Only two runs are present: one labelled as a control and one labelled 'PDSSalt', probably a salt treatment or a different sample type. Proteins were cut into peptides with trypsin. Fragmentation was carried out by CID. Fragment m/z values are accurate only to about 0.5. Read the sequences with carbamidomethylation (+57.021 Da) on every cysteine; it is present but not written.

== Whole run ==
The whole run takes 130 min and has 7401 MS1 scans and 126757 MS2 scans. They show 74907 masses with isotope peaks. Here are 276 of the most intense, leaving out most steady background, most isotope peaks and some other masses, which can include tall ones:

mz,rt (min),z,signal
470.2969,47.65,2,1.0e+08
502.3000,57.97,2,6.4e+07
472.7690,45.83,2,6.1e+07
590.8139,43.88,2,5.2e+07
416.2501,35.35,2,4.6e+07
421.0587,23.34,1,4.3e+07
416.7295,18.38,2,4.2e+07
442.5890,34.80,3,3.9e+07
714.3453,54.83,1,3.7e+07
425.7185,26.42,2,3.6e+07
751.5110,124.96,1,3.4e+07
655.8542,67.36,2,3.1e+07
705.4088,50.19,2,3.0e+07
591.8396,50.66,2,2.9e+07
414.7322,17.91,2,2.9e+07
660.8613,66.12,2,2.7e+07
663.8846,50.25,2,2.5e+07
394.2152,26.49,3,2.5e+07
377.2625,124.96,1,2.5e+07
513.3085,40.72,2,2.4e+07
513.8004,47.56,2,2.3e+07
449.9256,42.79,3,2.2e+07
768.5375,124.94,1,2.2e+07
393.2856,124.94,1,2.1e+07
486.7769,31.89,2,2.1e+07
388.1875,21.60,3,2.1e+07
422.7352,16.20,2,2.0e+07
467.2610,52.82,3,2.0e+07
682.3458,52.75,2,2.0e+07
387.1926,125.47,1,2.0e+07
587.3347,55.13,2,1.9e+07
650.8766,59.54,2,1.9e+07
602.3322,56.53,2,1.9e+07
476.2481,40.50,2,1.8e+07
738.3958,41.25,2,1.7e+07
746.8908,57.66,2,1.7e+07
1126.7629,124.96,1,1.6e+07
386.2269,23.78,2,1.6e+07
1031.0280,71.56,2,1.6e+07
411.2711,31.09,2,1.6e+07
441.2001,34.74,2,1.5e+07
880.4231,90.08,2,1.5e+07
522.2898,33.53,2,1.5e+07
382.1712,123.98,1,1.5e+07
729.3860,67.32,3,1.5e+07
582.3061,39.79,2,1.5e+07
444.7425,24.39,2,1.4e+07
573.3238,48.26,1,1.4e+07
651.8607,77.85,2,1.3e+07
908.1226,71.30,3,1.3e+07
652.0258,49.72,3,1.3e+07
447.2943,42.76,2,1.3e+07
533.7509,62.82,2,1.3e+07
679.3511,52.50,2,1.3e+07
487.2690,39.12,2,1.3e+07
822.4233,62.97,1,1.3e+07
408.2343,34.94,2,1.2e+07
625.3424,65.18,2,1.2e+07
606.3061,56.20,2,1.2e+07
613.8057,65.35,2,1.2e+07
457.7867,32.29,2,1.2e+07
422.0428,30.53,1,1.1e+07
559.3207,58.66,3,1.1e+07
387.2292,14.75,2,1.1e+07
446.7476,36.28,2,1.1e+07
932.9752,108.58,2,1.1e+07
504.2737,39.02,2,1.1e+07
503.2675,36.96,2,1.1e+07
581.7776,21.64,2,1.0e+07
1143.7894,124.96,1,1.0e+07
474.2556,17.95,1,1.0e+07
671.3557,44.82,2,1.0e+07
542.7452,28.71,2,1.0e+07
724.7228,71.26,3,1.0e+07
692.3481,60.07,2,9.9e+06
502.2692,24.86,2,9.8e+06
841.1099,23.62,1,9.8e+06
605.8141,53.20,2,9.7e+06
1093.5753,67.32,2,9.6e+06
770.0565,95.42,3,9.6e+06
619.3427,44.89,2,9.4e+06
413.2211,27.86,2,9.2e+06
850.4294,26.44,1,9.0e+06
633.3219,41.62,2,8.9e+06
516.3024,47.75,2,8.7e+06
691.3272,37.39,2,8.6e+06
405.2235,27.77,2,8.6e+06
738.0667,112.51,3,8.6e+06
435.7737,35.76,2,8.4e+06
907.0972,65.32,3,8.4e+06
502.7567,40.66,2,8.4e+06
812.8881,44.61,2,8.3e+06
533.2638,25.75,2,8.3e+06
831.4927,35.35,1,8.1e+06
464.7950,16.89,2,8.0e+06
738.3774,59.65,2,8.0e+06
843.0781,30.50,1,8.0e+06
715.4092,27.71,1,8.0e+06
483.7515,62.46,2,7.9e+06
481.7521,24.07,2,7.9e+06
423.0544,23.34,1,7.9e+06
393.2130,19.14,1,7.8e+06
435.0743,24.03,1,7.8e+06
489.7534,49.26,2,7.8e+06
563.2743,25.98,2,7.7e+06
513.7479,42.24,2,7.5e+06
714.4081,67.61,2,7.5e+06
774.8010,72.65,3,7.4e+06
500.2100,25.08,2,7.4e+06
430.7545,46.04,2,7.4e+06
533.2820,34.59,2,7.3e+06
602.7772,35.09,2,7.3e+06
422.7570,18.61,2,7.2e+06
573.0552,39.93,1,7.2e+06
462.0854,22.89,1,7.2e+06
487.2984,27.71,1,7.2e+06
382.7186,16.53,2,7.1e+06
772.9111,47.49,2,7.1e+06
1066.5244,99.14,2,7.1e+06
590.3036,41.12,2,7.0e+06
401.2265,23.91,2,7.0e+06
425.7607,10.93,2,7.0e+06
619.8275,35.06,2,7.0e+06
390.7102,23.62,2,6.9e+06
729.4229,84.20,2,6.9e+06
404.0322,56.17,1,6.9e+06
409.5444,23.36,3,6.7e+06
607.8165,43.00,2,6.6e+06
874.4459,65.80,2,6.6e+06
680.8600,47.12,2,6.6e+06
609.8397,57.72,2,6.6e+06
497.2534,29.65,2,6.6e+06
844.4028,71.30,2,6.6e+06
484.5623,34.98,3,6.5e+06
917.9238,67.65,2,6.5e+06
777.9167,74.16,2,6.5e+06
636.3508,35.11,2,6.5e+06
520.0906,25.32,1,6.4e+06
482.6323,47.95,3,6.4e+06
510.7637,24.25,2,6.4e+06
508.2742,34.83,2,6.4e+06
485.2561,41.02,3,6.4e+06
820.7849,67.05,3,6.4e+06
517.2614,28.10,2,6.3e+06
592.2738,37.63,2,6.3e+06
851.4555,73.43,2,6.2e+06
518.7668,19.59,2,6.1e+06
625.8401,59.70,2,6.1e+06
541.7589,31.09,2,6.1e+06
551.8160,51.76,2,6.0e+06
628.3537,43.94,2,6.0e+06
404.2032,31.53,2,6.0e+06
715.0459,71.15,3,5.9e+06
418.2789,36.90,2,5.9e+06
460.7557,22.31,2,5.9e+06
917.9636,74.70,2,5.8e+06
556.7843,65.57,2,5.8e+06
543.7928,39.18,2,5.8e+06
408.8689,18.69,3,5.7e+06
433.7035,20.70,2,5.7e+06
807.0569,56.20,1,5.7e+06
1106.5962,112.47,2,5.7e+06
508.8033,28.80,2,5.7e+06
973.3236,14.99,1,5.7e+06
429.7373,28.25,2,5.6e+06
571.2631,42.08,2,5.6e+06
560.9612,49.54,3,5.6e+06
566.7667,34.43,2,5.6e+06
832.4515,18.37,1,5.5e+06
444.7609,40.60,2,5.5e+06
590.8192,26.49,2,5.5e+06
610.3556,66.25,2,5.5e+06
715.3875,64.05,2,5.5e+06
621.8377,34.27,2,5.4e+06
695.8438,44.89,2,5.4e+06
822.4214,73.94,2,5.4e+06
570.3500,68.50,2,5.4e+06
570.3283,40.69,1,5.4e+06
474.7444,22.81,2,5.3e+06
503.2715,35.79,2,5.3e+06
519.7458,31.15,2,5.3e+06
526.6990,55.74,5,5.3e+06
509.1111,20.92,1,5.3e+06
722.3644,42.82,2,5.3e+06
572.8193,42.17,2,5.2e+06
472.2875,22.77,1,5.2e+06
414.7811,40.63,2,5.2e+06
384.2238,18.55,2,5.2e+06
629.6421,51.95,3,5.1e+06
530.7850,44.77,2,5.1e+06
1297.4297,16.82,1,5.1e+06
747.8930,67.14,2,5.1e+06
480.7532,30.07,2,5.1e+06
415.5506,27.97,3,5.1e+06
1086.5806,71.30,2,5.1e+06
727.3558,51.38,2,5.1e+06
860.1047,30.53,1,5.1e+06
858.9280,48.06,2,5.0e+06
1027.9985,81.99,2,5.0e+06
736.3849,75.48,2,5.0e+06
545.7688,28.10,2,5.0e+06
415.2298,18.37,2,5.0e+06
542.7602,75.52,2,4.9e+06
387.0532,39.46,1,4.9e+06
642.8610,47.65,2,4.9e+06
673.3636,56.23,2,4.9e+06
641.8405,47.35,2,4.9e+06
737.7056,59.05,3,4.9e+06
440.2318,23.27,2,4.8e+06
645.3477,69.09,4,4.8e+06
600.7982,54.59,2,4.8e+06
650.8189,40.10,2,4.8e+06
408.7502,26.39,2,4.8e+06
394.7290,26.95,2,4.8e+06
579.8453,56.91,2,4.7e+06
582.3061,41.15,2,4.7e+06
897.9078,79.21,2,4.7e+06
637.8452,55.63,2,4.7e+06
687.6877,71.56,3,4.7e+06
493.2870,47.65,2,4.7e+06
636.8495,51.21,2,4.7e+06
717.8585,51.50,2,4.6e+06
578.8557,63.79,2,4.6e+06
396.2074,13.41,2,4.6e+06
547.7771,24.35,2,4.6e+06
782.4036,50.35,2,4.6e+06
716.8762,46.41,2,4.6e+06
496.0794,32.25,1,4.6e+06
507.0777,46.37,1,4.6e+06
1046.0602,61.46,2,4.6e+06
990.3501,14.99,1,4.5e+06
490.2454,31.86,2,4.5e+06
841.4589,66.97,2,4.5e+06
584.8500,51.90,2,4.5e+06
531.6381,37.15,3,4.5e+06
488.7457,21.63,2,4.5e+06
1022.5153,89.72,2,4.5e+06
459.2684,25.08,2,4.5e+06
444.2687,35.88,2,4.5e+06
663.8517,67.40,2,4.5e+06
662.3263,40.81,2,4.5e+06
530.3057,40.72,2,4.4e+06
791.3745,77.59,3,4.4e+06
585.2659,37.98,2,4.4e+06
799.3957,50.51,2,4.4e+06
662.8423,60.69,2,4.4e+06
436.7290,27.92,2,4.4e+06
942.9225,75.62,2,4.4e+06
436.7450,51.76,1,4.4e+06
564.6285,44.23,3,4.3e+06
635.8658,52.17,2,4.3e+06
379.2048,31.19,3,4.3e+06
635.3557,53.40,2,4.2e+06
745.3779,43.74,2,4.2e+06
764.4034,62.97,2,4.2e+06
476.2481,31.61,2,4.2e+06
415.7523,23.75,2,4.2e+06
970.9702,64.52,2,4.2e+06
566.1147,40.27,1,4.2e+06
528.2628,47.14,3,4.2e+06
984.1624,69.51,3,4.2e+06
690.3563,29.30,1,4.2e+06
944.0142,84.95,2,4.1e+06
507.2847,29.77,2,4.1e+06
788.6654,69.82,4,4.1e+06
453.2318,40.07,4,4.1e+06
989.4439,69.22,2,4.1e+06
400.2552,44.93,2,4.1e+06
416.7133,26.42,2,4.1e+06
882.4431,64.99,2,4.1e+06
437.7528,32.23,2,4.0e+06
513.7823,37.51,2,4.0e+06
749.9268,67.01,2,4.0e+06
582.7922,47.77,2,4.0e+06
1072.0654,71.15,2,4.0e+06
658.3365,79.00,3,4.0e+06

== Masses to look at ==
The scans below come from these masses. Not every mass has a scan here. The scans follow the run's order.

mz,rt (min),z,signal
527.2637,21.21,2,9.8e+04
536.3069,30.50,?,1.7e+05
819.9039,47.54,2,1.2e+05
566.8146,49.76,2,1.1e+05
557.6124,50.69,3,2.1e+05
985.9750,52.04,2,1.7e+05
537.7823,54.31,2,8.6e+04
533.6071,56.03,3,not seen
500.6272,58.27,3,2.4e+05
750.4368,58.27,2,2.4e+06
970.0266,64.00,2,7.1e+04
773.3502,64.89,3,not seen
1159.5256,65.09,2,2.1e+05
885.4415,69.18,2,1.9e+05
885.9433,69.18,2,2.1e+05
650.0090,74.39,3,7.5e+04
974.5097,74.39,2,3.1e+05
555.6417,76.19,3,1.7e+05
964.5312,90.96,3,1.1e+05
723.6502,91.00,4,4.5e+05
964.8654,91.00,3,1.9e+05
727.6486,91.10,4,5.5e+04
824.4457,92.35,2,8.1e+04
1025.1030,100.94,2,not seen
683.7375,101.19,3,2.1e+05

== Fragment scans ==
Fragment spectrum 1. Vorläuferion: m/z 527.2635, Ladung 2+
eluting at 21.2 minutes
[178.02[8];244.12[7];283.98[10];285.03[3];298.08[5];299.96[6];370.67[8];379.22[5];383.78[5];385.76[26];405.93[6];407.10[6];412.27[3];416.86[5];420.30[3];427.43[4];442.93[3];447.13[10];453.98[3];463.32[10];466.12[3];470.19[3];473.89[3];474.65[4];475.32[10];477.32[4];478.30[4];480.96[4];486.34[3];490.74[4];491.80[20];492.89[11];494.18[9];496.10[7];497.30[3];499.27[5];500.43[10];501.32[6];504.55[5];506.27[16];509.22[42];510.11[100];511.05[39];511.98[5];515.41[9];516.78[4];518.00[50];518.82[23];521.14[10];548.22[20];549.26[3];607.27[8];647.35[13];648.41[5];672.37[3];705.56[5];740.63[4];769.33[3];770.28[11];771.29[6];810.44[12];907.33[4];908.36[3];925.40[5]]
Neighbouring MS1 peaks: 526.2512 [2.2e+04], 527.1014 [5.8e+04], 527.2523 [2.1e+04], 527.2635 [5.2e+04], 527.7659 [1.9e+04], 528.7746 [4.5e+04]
Marked peaks:
y4	447.13
y5	548.22
y6	647.35
y7	810.44
y8	925.40
y8^2+	463.32
b3	244.12
b5	506.27
b6	607.27
b9	907.33
a4	379.22
parent-H2O^2+	518.00
y5 iso1	549.26
y6 iso1	648.41
Peptide: GADYVTTAQK
Reliability: high, 85%

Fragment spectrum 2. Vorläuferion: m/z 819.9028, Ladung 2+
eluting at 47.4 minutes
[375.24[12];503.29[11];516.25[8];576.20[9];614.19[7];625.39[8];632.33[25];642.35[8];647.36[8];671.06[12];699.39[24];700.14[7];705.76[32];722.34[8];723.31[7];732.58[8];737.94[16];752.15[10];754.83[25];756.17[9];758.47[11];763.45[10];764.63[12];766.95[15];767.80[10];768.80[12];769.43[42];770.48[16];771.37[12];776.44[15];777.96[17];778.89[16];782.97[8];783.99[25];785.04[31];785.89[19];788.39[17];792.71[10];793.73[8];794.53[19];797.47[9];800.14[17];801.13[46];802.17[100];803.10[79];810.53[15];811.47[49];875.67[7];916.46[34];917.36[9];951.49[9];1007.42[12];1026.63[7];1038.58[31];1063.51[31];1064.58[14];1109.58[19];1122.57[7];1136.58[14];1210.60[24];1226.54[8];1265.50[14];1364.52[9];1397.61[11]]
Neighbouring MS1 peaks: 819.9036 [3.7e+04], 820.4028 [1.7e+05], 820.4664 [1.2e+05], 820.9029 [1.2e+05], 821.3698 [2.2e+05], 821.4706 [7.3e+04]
Marked peaks:
y3	375.24
y4	503.29
y5	632.33
y6	769.43
y7	916.46
y8	1063.51
y9	1226.54
y10^2+	671.06
y11	1397.61
y11^2+	699.39
y12^2+	763.45
b5	576.20
b8	1007.42
b9	1136.58
y6 iso1	770.48
y7 iso1	917.36
y8 iso1	1064.58
Peptide: LQGNYFFHEQISR
Reliability: very high, 99%

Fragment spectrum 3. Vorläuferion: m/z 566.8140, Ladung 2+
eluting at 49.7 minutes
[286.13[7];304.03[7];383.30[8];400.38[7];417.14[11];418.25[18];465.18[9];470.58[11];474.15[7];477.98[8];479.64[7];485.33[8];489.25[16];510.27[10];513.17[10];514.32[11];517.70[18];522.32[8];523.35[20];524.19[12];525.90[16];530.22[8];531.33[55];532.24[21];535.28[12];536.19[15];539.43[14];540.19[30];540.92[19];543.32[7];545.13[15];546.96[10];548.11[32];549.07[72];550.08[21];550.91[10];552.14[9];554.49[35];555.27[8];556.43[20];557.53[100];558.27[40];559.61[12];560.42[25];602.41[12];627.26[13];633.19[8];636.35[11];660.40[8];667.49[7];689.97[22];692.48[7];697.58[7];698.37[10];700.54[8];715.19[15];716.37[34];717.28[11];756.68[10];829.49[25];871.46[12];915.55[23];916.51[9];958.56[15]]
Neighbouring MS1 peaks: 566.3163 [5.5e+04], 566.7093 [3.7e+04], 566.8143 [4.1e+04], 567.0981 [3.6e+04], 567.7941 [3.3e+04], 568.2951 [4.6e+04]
Marked peaks:
y4	418.25
y5	489.25
y6	602.41
y7	716.37
y8	829.49
y9	958.56
y10^2+	523.35
b3	304.03
b4	417.14
b5	531.33
b9	915.55
y4-H2O	400.38
b3-H2O	286.13
b5-H2O	513.17
b6-NH3	627.26
y7-H2O or b7-NH3	698.37
parent-H2O^2+	557.53
b5 iso1	532.24
y7 iso1	717.28
b9 iso1	916.51
Peptide: SSELNLASLAK
Reliability: very high, 99%

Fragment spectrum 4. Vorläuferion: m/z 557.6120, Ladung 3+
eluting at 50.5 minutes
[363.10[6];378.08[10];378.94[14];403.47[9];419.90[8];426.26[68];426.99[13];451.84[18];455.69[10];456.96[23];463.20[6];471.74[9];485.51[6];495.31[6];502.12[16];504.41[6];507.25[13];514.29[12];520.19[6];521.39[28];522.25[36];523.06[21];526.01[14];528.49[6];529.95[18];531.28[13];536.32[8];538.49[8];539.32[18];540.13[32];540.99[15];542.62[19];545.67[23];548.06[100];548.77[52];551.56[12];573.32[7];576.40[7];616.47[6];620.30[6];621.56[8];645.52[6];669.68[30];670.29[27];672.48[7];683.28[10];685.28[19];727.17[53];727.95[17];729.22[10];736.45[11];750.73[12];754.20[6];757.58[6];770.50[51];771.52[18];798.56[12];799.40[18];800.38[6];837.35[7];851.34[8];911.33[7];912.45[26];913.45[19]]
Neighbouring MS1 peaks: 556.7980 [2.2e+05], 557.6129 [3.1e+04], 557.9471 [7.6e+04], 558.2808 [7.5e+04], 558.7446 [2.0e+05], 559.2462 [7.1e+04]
Marked peaks:
b6	729.22
b12^2+	620.30
b9^2+ or y9^2+	471.74
Peptide: HCAM[+15.9949]RGAAASPLVWK
Reliability: low, 50%

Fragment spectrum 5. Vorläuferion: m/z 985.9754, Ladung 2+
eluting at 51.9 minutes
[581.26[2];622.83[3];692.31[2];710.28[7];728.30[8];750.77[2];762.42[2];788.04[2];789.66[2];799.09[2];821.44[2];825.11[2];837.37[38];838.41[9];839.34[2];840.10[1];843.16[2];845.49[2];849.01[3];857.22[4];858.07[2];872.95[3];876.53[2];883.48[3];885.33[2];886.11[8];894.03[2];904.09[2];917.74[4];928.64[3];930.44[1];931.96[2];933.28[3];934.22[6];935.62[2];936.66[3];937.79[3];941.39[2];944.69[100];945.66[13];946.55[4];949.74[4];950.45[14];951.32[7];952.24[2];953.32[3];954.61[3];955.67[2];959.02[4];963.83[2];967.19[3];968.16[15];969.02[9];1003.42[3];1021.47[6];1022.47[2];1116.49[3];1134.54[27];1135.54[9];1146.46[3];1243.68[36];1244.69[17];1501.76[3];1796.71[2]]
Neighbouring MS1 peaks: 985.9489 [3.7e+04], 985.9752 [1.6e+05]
Marked peaks:
y7	837.37
y8	950.45
y10	1146.46
y11	1243.68
y13	1501.76
y16^2+	886.11
b7	728.30
b10	1021.47
b11	1134.54
b6-H2O	581.26
b7-H2O	710.28
b10-H2O	1003.42
b11-H2O	1116.49
y7 iso1	838.41
y8 iso1	951.32
b10 iso1	1022.47
b11 iso1	1135.54
y11 iso1	1244.69
Peptide: SLGPDEEPPVIPSNNYSR
Reliability: high, 90%

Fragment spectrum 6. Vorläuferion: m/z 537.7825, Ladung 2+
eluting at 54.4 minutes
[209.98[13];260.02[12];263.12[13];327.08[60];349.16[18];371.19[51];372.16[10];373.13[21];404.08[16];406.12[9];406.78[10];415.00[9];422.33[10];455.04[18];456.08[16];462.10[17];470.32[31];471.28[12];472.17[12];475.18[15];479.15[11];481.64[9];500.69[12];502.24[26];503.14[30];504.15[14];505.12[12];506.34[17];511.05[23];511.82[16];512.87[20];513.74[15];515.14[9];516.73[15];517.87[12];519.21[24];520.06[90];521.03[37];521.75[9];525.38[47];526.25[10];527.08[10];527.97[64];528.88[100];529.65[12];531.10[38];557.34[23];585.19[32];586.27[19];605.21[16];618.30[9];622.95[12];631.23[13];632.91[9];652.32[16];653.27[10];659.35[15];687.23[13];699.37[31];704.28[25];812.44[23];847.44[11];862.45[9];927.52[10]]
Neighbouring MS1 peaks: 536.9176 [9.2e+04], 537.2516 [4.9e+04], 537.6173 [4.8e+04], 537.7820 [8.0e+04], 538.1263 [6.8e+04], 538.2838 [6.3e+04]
Marked peaks:
y3	371.19
y4	470.32
y5	585.19
y6	699.37
y7	812.44
y7^2+	406.78
y8	927.52
b2	263.12
b5	605.21
b6	704.28
b4-H2O	472.17
b6-NH3	687.23
parent-H2O^2+	528.88
y3 iso1	372.16
y4 iso1	471.28
Peptide: FDLNDVPVR
Reliability: very high, 99%

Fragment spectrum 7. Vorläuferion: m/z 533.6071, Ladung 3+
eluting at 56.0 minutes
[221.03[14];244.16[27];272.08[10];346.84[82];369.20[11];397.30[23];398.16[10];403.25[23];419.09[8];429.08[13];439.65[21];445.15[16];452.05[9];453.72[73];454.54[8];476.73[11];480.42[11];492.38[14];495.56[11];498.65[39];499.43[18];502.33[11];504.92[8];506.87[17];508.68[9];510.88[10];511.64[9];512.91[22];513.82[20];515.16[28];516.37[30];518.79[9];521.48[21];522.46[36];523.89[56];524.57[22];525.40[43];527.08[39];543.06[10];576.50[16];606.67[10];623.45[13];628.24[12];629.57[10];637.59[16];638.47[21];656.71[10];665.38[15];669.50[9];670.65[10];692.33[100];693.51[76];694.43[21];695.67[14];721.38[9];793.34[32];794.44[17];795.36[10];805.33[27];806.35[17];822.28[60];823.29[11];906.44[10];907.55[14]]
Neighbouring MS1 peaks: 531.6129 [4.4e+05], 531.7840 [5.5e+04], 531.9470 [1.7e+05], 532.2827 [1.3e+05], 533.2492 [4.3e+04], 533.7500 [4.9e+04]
Marked peaks:
y5	692.33
y5^2+	346.84
y6	805.33
y6^2+	403.25
b4	445.15
b6	665.38
b7	793.34
b7^2+	397.30
b8	906.44
b8^2+	453.72
b9^2+ or b5	502.33
b7 iso1	794.44
y6 iso1	806.35
Peptide: IVMTGYQLPEQYR selected as M+1
Reliability: very high, 99%

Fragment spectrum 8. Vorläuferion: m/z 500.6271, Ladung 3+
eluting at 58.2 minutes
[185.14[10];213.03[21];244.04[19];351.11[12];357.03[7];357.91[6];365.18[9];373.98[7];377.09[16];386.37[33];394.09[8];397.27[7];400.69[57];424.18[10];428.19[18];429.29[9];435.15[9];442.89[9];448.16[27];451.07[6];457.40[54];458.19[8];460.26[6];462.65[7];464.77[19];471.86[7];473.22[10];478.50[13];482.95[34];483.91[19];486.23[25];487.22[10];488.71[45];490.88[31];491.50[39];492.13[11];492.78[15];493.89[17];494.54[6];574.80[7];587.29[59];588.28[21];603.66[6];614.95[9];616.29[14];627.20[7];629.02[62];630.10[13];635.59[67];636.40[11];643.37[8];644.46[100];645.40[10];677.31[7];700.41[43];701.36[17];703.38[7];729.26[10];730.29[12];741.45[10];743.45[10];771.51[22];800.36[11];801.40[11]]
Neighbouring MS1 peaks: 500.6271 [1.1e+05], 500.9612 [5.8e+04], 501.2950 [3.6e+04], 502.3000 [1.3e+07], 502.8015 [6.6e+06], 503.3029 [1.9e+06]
Marked peaks:
y2	244.04
y4	486.23
y5	587.29
y6	700.41
y7	771.51
y7^2+	386.37
y8^2+	442.89
y9^2+	478.50
y13^2+	644.46
b2	213.03
b7	616.29
b8	729.26
b8^2+	365.18
b9	800.36
b9^2+	400.69
b10^2+	457.40
b13^2+	629.02
b14^2+	677.31
a2	185.14
a5	460.26
y4 iso1	487.22
y5 iso1	588.28
y6 iso1	701.36
Peptide: IVSSTGALALTEIPK
Reliability: very high, 99%

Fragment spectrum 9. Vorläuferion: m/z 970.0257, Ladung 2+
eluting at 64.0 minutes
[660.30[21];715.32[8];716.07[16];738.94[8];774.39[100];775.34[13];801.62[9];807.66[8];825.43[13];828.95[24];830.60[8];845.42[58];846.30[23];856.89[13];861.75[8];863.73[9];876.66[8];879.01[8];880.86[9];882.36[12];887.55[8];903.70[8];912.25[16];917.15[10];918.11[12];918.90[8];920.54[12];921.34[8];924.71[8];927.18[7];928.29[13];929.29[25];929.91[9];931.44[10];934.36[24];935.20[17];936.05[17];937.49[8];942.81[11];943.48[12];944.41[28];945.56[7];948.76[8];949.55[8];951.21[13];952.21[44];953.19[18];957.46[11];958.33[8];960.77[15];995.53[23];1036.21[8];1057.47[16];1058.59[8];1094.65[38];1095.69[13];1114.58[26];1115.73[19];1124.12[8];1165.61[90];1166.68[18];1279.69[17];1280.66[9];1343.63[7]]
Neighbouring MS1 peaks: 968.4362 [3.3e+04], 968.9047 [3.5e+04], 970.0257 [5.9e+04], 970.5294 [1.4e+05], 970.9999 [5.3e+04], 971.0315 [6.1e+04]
Marked peaks:
y6	660.30
y7	774.39
y8	845.42
y9	944.41
y10	1057.47
y11	1114.58
b9	825.43
b10	882.36
b11	995.53
b12	1094.65
b13	1165.61
b14	1279.69
y7 iso1	775.34
y8 iso1	846.30
y9 iso1	945.56
y10 iso1	1058.59
b12 iso1	1095.69
y11 iso1	1115.73
b13 iso1	1166.68
b14 iso1	1280.66
Peptide: AAQAAALDLGLVANPTESVK
Reliability: high, 90%

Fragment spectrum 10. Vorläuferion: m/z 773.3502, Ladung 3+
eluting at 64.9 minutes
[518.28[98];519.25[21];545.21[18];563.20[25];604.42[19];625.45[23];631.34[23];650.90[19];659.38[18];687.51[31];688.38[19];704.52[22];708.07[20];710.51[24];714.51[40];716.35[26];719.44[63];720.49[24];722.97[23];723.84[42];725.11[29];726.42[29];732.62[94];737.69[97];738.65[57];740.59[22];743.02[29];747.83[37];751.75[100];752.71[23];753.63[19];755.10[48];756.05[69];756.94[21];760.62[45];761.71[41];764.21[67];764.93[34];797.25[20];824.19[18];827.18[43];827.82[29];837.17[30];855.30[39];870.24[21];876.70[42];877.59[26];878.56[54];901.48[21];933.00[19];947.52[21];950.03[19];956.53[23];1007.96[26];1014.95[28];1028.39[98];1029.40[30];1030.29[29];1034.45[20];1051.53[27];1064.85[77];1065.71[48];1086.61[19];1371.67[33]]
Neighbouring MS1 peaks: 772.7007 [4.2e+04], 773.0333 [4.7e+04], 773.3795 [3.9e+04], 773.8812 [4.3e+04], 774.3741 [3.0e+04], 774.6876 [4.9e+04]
Marked peaks:
y5	604.42
y6	719.44
y8	947.52
y9	1034.45
y13^2+	732.62
y14^2+	797.25
y15^2+	878.56
b5	563.20
b6	726.42
b7	855.30
b12	1371.67
b5-H2O	545.21
y6 iso1	720.49
Peptide: FTENAYEGPQFSDLDESLQK
Reliability: high, 90%

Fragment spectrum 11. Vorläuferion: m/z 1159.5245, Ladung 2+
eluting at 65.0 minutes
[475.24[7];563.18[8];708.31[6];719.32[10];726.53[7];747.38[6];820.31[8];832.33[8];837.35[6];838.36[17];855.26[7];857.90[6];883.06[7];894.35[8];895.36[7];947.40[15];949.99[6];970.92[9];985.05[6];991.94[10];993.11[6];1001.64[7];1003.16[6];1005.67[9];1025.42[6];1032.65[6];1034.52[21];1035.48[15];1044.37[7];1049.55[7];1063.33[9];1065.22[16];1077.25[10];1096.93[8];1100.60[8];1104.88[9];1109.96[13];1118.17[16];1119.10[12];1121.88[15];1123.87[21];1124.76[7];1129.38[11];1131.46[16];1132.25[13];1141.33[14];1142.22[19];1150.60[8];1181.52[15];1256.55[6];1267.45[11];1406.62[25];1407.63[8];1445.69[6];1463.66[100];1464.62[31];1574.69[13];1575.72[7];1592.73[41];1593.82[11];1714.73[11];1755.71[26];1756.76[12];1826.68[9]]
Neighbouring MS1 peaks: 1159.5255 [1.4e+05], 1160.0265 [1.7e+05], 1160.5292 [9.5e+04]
Same neutral mass as scan 10, in a different charge state and at about the same time. The peaks in common include that scan's b5, b7, y6, y8 and y9.
Marked peaks:
y6	719.32
y7	832.33
y8	947.40
y9	1034.52
y10	1181.52
y12	1406.62
y13	1463.66
y14	1592.73
y15	1755.71
y17^2+	970.92
b5	563.18
b7	855.26
b15	1714.73
y13-H2O	1445.69
y14-H2O	1574.69
b6-H2O	708.31
b7-H2O	837.35
b7-NH3	838.36
b8-H2O	894.35
b11-NH3	1267.45
a11	1256.55
b16-NH3 or y16	1826.68
parent-H2O^2+	1150.60
y9 iso1	1035.48
y12 iso1	1407.63
y13 iso1	1464.62
y14 iso1	1593.82
y15 iso1	1756.76
Peptide: FTENAYEGPQFSDLDESLQK
Reliability: very high, 99%

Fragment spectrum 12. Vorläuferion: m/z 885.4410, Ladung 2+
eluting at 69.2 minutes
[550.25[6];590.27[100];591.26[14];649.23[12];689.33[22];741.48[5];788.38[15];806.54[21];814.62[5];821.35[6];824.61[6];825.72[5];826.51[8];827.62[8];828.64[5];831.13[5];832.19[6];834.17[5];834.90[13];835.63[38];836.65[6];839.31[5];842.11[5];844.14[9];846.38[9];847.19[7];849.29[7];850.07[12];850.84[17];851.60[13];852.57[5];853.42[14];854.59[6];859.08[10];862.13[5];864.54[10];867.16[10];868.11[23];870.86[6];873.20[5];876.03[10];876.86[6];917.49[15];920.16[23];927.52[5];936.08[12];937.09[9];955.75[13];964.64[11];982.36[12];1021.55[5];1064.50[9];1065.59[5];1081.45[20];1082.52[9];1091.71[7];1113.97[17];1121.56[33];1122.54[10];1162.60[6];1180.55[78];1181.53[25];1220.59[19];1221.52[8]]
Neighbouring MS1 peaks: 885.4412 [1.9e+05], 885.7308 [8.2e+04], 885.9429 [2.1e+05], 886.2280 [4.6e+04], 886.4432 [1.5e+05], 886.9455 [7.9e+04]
Marked peaks:
y5	590.27
y6	689.33
y7	788.38
y8	917.49
y9	1064.50
y10	1121.56
y11	1220.59
b5	550.25
b6	649.23
b8	853.42
b9	982.36
b10	1081.45
b11	1180.55
b11-H2O	1162.60
y5 iso1	591.26
b8 iso1	854.59
y9 iso1	1065.59
b10 iso1	1082.52
y10 iso1	1122.54
b11 iso1	1181.53
y11 iso1	1221.52
Peptide: SGYEIVGFEVVPCSVK
Reliability: very high, 99%

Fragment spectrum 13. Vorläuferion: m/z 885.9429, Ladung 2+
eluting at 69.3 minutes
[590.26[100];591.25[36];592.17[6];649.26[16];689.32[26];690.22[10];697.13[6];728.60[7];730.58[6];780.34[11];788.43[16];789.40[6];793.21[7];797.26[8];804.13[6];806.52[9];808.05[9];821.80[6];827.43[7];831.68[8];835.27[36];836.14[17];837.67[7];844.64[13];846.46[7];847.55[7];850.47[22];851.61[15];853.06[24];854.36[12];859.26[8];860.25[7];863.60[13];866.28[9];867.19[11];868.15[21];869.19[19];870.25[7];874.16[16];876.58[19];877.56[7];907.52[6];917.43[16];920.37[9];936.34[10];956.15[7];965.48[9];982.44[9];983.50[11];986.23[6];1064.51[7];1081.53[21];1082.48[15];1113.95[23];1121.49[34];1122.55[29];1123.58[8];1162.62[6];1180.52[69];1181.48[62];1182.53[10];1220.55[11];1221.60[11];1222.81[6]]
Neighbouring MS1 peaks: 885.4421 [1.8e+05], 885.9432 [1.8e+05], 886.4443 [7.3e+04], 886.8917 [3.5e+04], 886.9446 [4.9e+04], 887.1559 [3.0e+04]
Marked peaks:
y5	590.26
y6	689.32
y7	788.43
y8	917.43
y9	1064.51
y10	1121.49
y11	1220.55
b6	649.26
b9	982.44
b10	1081.53
b11	1180.52
b8-H2O	835.27
b11-H2O	1162.62
parent-H2O^2+	876.58
y5 iso1	591.25
y6 iso1	690.22
y7 iso1	789.40
b8-H2O iso1	836.14
b10 iso1	1082.48
y10 iso1	1122.55
b11 iso1	1181.48
Peptide: SGYEIVGFEVVPCSVK selected as M+1
Reliability: high, 90%

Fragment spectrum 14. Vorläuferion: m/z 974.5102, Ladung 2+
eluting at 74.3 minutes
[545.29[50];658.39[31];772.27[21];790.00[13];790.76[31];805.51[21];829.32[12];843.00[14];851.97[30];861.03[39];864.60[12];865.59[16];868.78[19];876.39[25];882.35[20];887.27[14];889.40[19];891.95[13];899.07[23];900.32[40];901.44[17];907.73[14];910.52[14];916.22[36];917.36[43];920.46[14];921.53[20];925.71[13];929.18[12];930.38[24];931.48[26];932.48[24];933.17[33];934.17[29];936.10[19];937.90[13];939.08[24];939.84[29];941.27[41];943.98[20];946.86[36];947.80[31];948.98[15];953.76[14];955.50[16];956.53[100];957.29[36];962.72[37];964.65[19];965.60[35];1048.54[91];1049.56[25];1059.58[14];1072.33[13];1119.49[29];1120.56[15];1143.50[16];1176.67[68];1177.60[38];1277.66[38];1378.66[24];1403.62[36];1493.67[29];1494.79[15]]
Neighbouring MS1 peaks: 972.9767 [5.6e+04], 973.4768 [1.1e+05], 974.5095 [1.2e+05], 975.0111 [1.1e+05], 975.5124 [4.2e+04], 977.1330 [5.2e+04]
Marked peaks:
y5	545.29
y6	658.39
y7	805.51
y8	876.39
y10	1048.54
y11	1119.49
y12	1176.67
y13	1277.66
y14	1378.66
y15	1493.67
y17^2+	861.03
b7	772.27
b8	829.32
b9	900.32
b11	1072.33
b12	1143.50
b14	1403.62
b9-H2O	882.35
parent-H2O^2+	965.60
b9 iso1	901.44
y10 iso1	1049.56
y11 iso1	1120.56
y12 iso1	1177.60
y15 iso1	1494.79
Peptide: VQQVDTTGAGDAFIGSLLR
Reliability: very high, 99%

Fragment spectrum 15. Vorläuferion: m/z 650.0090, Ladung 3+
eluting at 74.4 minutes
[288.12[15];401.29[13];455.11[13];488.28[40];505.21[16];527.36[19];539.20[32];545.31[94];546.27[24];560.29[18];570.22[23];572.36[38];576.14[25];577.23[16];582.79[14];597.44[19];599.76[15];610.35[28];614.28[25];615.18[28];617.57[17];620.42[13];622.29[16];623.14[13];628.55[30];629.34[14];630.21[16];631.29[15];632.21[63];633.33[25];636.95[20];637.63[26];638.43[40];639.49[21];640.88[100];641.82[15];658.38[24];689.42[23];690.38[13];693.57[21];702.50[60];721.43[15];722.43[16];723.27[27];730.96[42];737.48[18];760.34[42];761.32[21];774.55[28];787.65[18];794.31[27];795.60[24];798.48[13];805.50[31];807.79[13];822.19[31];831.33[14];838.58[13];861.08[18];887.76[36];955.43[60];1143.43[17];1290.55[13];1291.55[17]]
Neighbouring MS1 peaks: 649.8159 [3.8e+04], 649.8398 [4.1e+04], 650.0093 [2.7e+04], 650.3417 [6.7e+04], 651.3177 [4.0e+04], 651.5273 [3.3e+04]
Same neutral mass as scan 14, at another charge and at about the same time. The peaks in common include scan 14's b12, y5, y6, y7 and y17^2+.
Marked peaks:
y2	288.12
y3	401.29
y4	488.28
y5	545.31
y6	658.38
y7	805.50
y11^2+	560.29
y17^2+	861.08
b4	455.11
b5	570.22
b12	1143.43
b12^2+	572.36
b13	1290.55
b14^2+	702.50
b15^2+	730.96
b16^2+	774.55
b17^2+	831.33
b18^2+	887.76
y5-H2O	527.36
b13-H2O^2+	636.95
b17-H2O^2+	822.19
y5 iso1	546.27
Peptide: VQQVDTTGAGDAFIGSLLR
Reliability: very high, 99%

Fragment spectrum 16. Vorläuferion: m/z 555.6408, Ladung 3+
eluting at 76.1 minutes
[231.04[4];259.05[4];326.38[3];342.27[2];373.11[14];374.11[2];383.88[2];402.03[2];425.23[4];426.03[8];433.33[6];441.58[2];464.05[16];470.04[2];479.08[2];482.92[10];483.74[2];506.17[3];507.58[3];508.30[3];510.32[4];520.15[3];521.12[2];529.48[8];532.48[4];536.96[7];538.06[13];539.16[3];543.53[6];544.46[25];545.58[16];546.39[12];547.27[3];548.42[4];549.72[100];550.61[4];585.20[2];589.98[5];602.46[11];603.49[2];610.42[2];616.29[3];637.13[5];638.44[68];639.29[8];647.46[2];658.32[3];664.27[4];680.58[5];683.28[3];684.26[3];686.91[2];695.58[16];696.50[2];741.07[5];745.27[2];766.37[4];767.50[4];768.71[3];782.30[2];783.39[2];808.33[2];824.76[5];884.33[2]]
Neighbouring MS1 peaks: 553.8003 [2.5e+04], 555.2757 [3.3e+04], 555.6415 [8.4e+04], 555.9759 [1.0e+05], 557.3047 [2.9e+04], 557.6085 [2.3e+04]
Marked peaks:
y3	425.23
y4	538.06
y6	766.37
y7^2+	433.33
y8^2+	482.92
y9^2+	532.48
y10^2+	589.98
y11^2+	638.44
y12^2+	695.58
y12^3+	464.05
b5	602.46
b3-NH3	373.11
parent-H2O^3+	549.72
b3-NH3 iso1	374.11
y4 iso1	539.16
b5 iso1	603.49
Peptide: QFNPDVVVDLIHLR
Reliability: very high, 99%

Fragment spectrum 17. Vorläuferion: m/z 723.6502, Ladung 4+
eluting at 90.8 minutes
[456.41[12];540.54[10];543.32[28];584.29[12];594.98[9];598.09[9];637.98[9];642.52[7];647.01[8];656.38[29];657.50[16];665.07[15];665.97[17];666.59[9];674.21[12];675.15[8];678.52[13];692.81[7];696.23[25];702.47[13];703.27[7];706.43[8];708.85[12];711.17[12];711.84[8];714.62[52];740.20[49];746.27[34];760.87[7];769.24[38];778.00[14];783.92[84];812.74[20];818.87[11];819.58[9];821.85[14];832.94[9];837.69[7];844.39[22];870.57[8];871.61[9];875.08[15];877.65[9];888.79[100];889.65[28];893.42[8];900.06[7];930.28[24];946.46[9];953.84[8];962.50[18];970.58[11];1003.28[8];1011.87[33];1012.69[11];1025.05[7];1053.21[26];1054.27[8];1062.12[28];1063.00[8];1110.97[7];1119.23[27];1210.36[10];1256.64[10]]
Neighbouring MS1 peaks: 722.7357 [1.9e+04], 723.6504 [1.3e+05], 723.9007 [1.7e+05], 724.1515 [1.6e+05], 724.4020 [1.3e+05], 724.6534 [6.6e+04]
Marked peaks:
y4	456.41
y5	543.32
y8	870.57
y14^2+	769.24
y24^3+	888.79
b11	1256.64
b12^2+	678.52
b18^2+	1011.87
b19^2+	1062.12
y16-H2O^2+	875.08
b19-H2O^2+	1053.21
y6 or b6	656.38
y20^3+ or b20^3+	746.27
y21^3+ or b21^3+	783.92
Peptide: DLSNLIKPEDMVTSEHLVTLLSIVPK
Reliability: very high, 99%

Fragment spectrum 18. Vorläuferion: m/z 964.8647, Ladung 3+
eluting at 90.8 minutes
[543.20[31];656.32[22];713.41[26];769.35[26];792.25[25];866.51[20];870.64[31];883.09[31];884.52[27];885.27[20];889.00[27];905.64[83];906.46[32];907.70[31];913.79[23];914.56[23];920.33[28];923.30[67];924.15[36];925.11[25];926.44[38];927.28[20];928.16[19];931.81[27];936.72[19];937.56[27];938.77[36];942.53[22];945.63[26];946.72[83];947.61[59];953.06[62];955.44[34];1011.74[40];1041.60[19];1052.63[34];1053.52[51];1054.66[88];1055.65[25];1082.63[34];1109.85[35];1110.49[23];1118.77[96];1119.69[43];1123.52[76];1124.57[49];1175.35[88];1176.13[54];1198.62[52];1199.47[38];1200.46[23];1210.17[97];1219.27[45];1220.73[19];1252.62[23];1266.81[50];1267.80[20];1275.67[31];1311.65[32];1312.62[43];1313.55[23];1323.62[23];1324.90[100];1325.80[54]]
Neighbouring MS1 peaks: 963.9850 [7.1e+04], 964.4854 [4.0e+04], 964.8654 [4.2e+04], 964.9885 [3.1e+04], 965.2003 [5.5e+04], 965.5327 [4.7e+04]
Marked peaks:
y8	870.64
y10	1082.63
y19^2+	1054.66
y25^3+	926.44
b16^2+	905.64
b18^2+	1011.74
b23^2+	1275.67
b24^2+	1324.90
b5 or y5	543.20
b6 or y6	656.32
y7 or y14^2+	769.35
y20^2+ or b20^2+	1118.77
y21^2+ or b21^2+	1175.35
Peptide: DLSNLIKPEDMVTSEHLVTLLSIVPK selected as M+1
Reliability: high, 90%

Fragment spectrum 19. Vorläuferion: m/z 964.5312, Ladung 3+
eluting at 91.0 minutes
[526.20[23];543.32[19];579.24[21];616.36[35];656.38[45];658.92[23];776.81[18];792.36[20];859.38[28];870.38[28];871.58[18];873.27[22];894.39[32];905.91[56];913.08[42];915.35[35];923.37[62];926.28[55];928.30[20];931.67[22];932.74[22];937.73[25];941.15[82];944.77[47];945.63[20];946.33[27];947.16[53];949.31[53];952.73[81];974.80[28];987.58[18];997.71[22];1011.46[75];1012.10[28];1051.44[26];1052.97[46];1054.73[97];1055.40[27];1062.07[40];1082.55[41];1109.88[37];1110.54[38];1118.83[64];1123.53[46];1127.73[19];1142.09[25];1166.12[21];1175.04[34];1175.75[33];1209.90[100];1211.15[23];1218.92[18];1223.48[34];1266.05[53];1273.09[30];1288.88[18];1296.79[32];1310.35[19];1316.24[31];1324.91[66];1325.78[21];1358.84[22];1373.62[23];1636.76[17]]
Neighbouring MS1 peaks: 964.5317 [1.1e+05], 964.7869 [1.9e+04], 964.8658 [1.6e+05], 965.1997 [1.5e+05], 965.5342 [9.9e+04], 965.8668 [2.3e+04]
Same neutral mass as scan 17, at another charge and at about the same time. Shared peaks include scan 17's b18^2+, b19^2+ and y8.
Marked peaks:
y8	870.38
y10	1082.55
y19^2+	1054.73
y23^2+	1288.88
y25^3+	926.28
b16^2+	905.91
b18^2+	1011.46
b19^2+	1062.07
b22^2+	1218.92
b24^2+	1324.91
b25^2+	1373.62
b5-NH3 or y5-NH3	526.20
y5 or b5	543.32
y6 or b6	656.38
y20^2+ or b20^2+	1118.83
b21-H2O^2+ or y21-H2O^2+	1166.12
b21^2+ or y21^2+	1175.04
y8 iso1	871.58
Peptide: DLSNLIKPEDMVTSEHLVTLLSIVPK
Reliability: very high, 99%

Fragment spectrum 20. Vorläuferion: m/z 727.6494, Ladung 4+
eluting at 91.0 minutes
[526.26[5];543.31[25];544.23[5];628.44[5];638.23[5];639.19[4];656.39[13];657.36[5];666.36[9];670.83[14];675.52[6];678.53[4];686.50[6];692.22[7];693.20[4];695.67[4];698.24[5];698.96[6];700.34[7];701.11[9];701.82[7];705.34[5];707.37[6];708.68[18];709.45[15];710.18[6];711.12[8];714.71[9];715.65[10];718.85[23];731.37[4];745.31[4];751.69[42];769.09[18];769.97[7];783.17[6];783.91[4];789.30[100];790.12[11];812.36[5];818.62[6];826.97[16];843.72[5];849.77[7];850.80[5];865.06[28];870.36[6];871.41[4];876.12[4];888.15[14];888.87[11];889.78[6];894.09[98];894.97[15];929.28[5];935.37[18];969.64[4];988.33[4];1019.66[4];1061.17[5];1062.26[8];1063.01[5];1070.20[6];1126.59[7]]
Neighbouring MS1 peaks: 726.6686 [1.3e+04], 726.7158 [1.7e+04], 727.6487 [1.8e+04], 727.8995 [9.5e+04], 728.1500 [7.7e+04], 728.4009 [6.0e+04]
Marked peaks:
y9	969.64
y13^2+	718.85
y14^2+	769.09
y22^3+	826.97
y23^3+	865.06
y24^3+	894.09
b24^3+	888.87
y5 or b5	543.31
y6 or b6	656.39
y20^3+ or b20^3+	751.69
y21^3+ or b21^3+	789.30
Peptide: DLSNLIKPEDM[+15.9949]VTSEHLVTLLSIVPK
Reliability: very high, 99%

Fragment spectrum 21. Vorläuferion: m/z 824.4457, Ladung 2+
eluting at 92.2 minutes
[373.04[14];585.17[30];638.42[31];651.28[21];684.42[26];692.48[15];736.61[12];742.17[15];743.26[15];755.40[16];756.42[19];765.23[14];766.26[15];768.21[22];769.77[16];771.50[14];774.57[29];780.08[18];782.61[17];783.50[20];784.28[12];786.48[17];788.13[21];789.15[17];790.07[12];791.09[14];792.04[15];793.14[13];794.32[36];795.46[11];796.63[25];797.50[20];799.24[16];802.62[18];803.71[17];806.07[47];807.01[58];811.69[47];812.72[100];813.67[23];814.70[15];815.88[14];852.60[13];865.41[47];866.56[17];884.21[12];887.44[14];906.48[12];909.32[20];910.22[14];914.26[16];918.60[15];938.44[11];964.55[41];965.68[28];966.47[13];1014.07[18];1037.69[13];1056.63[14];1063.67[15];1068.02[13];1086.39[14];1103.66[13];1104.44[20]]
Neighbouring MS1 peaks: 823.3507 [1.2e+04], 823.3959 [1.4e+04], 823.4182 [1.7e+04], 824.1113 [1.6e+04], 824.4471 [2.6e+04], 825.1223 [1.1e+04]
Marked peaks:
y5	651.28
y7	865.41
y8	964.55
y9	1063.67
y11^2+	638.42
b3	373.04
b5	585.17
b6	684.42
b7	783.50
b7-H2O	765.23
y6 or b7-NH3	766.26
y7 iso1	866.56
y8 iso1	965.68
Peptide: [-17.0265]-QFNPDVVVDLIHLR
Reliability: high, 90%

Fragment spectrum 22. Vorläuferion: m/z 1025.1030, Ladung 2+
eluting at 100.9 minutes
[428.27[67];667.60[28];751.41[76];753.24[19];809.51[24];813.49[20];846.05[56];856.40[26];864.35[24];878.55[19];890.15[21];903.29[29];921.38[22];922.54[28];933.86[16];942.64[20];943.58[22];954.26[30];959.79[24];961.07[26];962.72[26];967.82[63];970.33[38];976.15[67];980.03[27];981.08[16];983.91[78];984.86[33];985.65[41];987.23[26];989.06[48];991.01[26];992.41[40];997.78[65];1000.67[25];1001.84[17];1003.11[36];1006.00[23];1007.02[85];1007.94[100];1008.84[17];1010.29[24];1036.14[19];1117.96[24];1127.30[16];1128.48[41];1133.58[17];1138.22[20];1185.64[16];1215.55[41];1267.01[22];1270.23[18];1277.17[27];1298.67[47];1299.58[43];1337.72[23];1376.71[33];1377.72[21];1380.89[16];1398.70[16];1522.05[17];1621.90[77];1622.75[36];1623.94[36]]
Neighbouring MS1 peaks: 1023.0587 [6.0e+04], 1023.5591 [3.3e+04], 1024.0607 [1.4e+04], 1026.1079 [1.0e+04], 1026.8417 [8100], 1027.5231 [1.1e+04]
Marked peaks:
y4	428.27
y7	751.41
y8	864.35
y9	921.38
b10	1128.48
b11	1185.64
b12	1298.67
b15	1621.90
b12 iso1	1299.58
Peptide: LVVDFIAQELGLPLLPPSK
Reliability: high, 90%

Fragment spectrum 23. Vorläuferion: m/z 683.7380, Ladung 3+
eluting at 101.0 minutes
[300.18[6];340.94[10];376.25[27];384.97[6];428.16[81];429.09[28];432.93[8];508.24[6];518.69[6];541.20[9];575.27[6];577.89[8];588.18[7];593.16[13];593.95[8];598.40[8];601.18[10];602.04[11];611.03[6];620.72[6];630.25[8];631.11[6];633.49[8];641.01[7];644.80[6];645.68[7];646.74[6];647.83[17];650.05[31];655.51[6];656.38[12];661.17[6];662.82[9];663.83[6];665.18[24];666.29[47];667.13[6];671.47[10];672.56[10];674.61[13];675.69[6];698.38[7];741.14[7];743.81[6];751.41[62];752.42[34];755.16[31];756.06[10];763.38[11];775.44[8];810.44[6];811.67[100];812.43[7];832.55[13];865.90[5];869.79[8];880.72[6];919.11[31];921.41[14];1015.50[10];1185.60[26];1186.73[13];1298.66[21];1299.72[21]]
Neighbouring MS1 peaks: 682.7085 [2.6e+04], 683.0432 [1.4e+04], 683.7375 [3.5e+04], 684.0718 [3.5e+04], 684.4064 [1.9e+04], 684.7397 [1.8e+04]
The same neutral mass as scan 22, at another charge and at about the same time. The peaks in common include scan 22's b11, b12, y4, y7 and y9.
Marked peaks:
y4	428.16
y5	541.20
y7	751.41
y7^2+	376.25
y8^2+	432.93
y9	921.41
y17^2+	919.11
b9	1015.50
b9^2+	508.24
b11	1185.60
b11^2+	593.16
b12	1298.66
b12^2+	650.05
b13^2+	698.38
b14^2+	755.16
b15^2+ or y15^2+	811.67
y4 iso1	429.09
y7 iso1	752.42
b11 iso1	1186.73
b12 iso1	1299.72
Peptide: LVVDFIAQELGLPLLPPSK
Reliability: very high, 99%

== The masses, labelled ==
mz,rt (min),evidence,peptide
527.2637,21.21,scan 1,GADYVTTAQK
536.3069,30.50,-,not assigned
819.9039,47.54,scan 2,LQGNYFFHEQISR
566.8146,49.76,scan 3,SSELNLASLAK
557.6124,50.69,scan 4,HCAM[+15.9949]RGAAASPLVWK (uncertain)
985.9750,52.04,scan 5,SLGPDEEPPVIPSNNYSR
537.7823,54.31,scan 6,FDLNDVPVR
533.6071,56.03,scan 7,IVMTGYQLPEQYR selected as M+1
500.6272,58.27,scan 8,IVSSTGALALTEIPK
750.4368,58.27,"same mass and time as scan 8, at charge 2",IVSSTGALALTEIPK
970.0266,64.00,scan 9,AAQAAALDLGLVANPTESVK
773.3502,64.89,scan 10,FTENAYEGPQFSDLDESLQK
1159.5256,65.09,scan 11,FTENAYEGPQFSDLDESLQK
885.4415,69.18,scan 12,SGYEIVGFEVVPCSVK
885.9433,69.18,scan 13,SGYEIVGFEVVPCSVK selected as M+1
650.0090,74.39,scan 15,VQQVDTTGAGDAFIGSLLR
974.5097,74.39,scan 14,VQQVDTTGAGDAFIGSLLR
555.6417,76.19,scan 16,QFNPDVVVDLIHLR
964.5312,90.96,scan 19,DLSNLIKPEDMVTSEHLVTLLSIVPK
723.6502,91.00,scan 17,DLSNLIKPEDMVTSEHLVTLLSIVPK
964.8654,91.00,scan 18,DLSNLIKPEDMVTSEHLVTLLSIVPK selected as M+1
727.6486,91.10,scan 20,DLSNLIKPEDM[+15.9949]VTSEHLVTLLSIVPK
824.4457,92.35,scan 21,[-17.0265]-QFNPDVVVDLIHLR
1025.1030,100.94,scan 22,LVVDFIAQELGLPLLPPSK
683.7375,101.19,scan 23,LVVDFIAQELGLPLLPPSK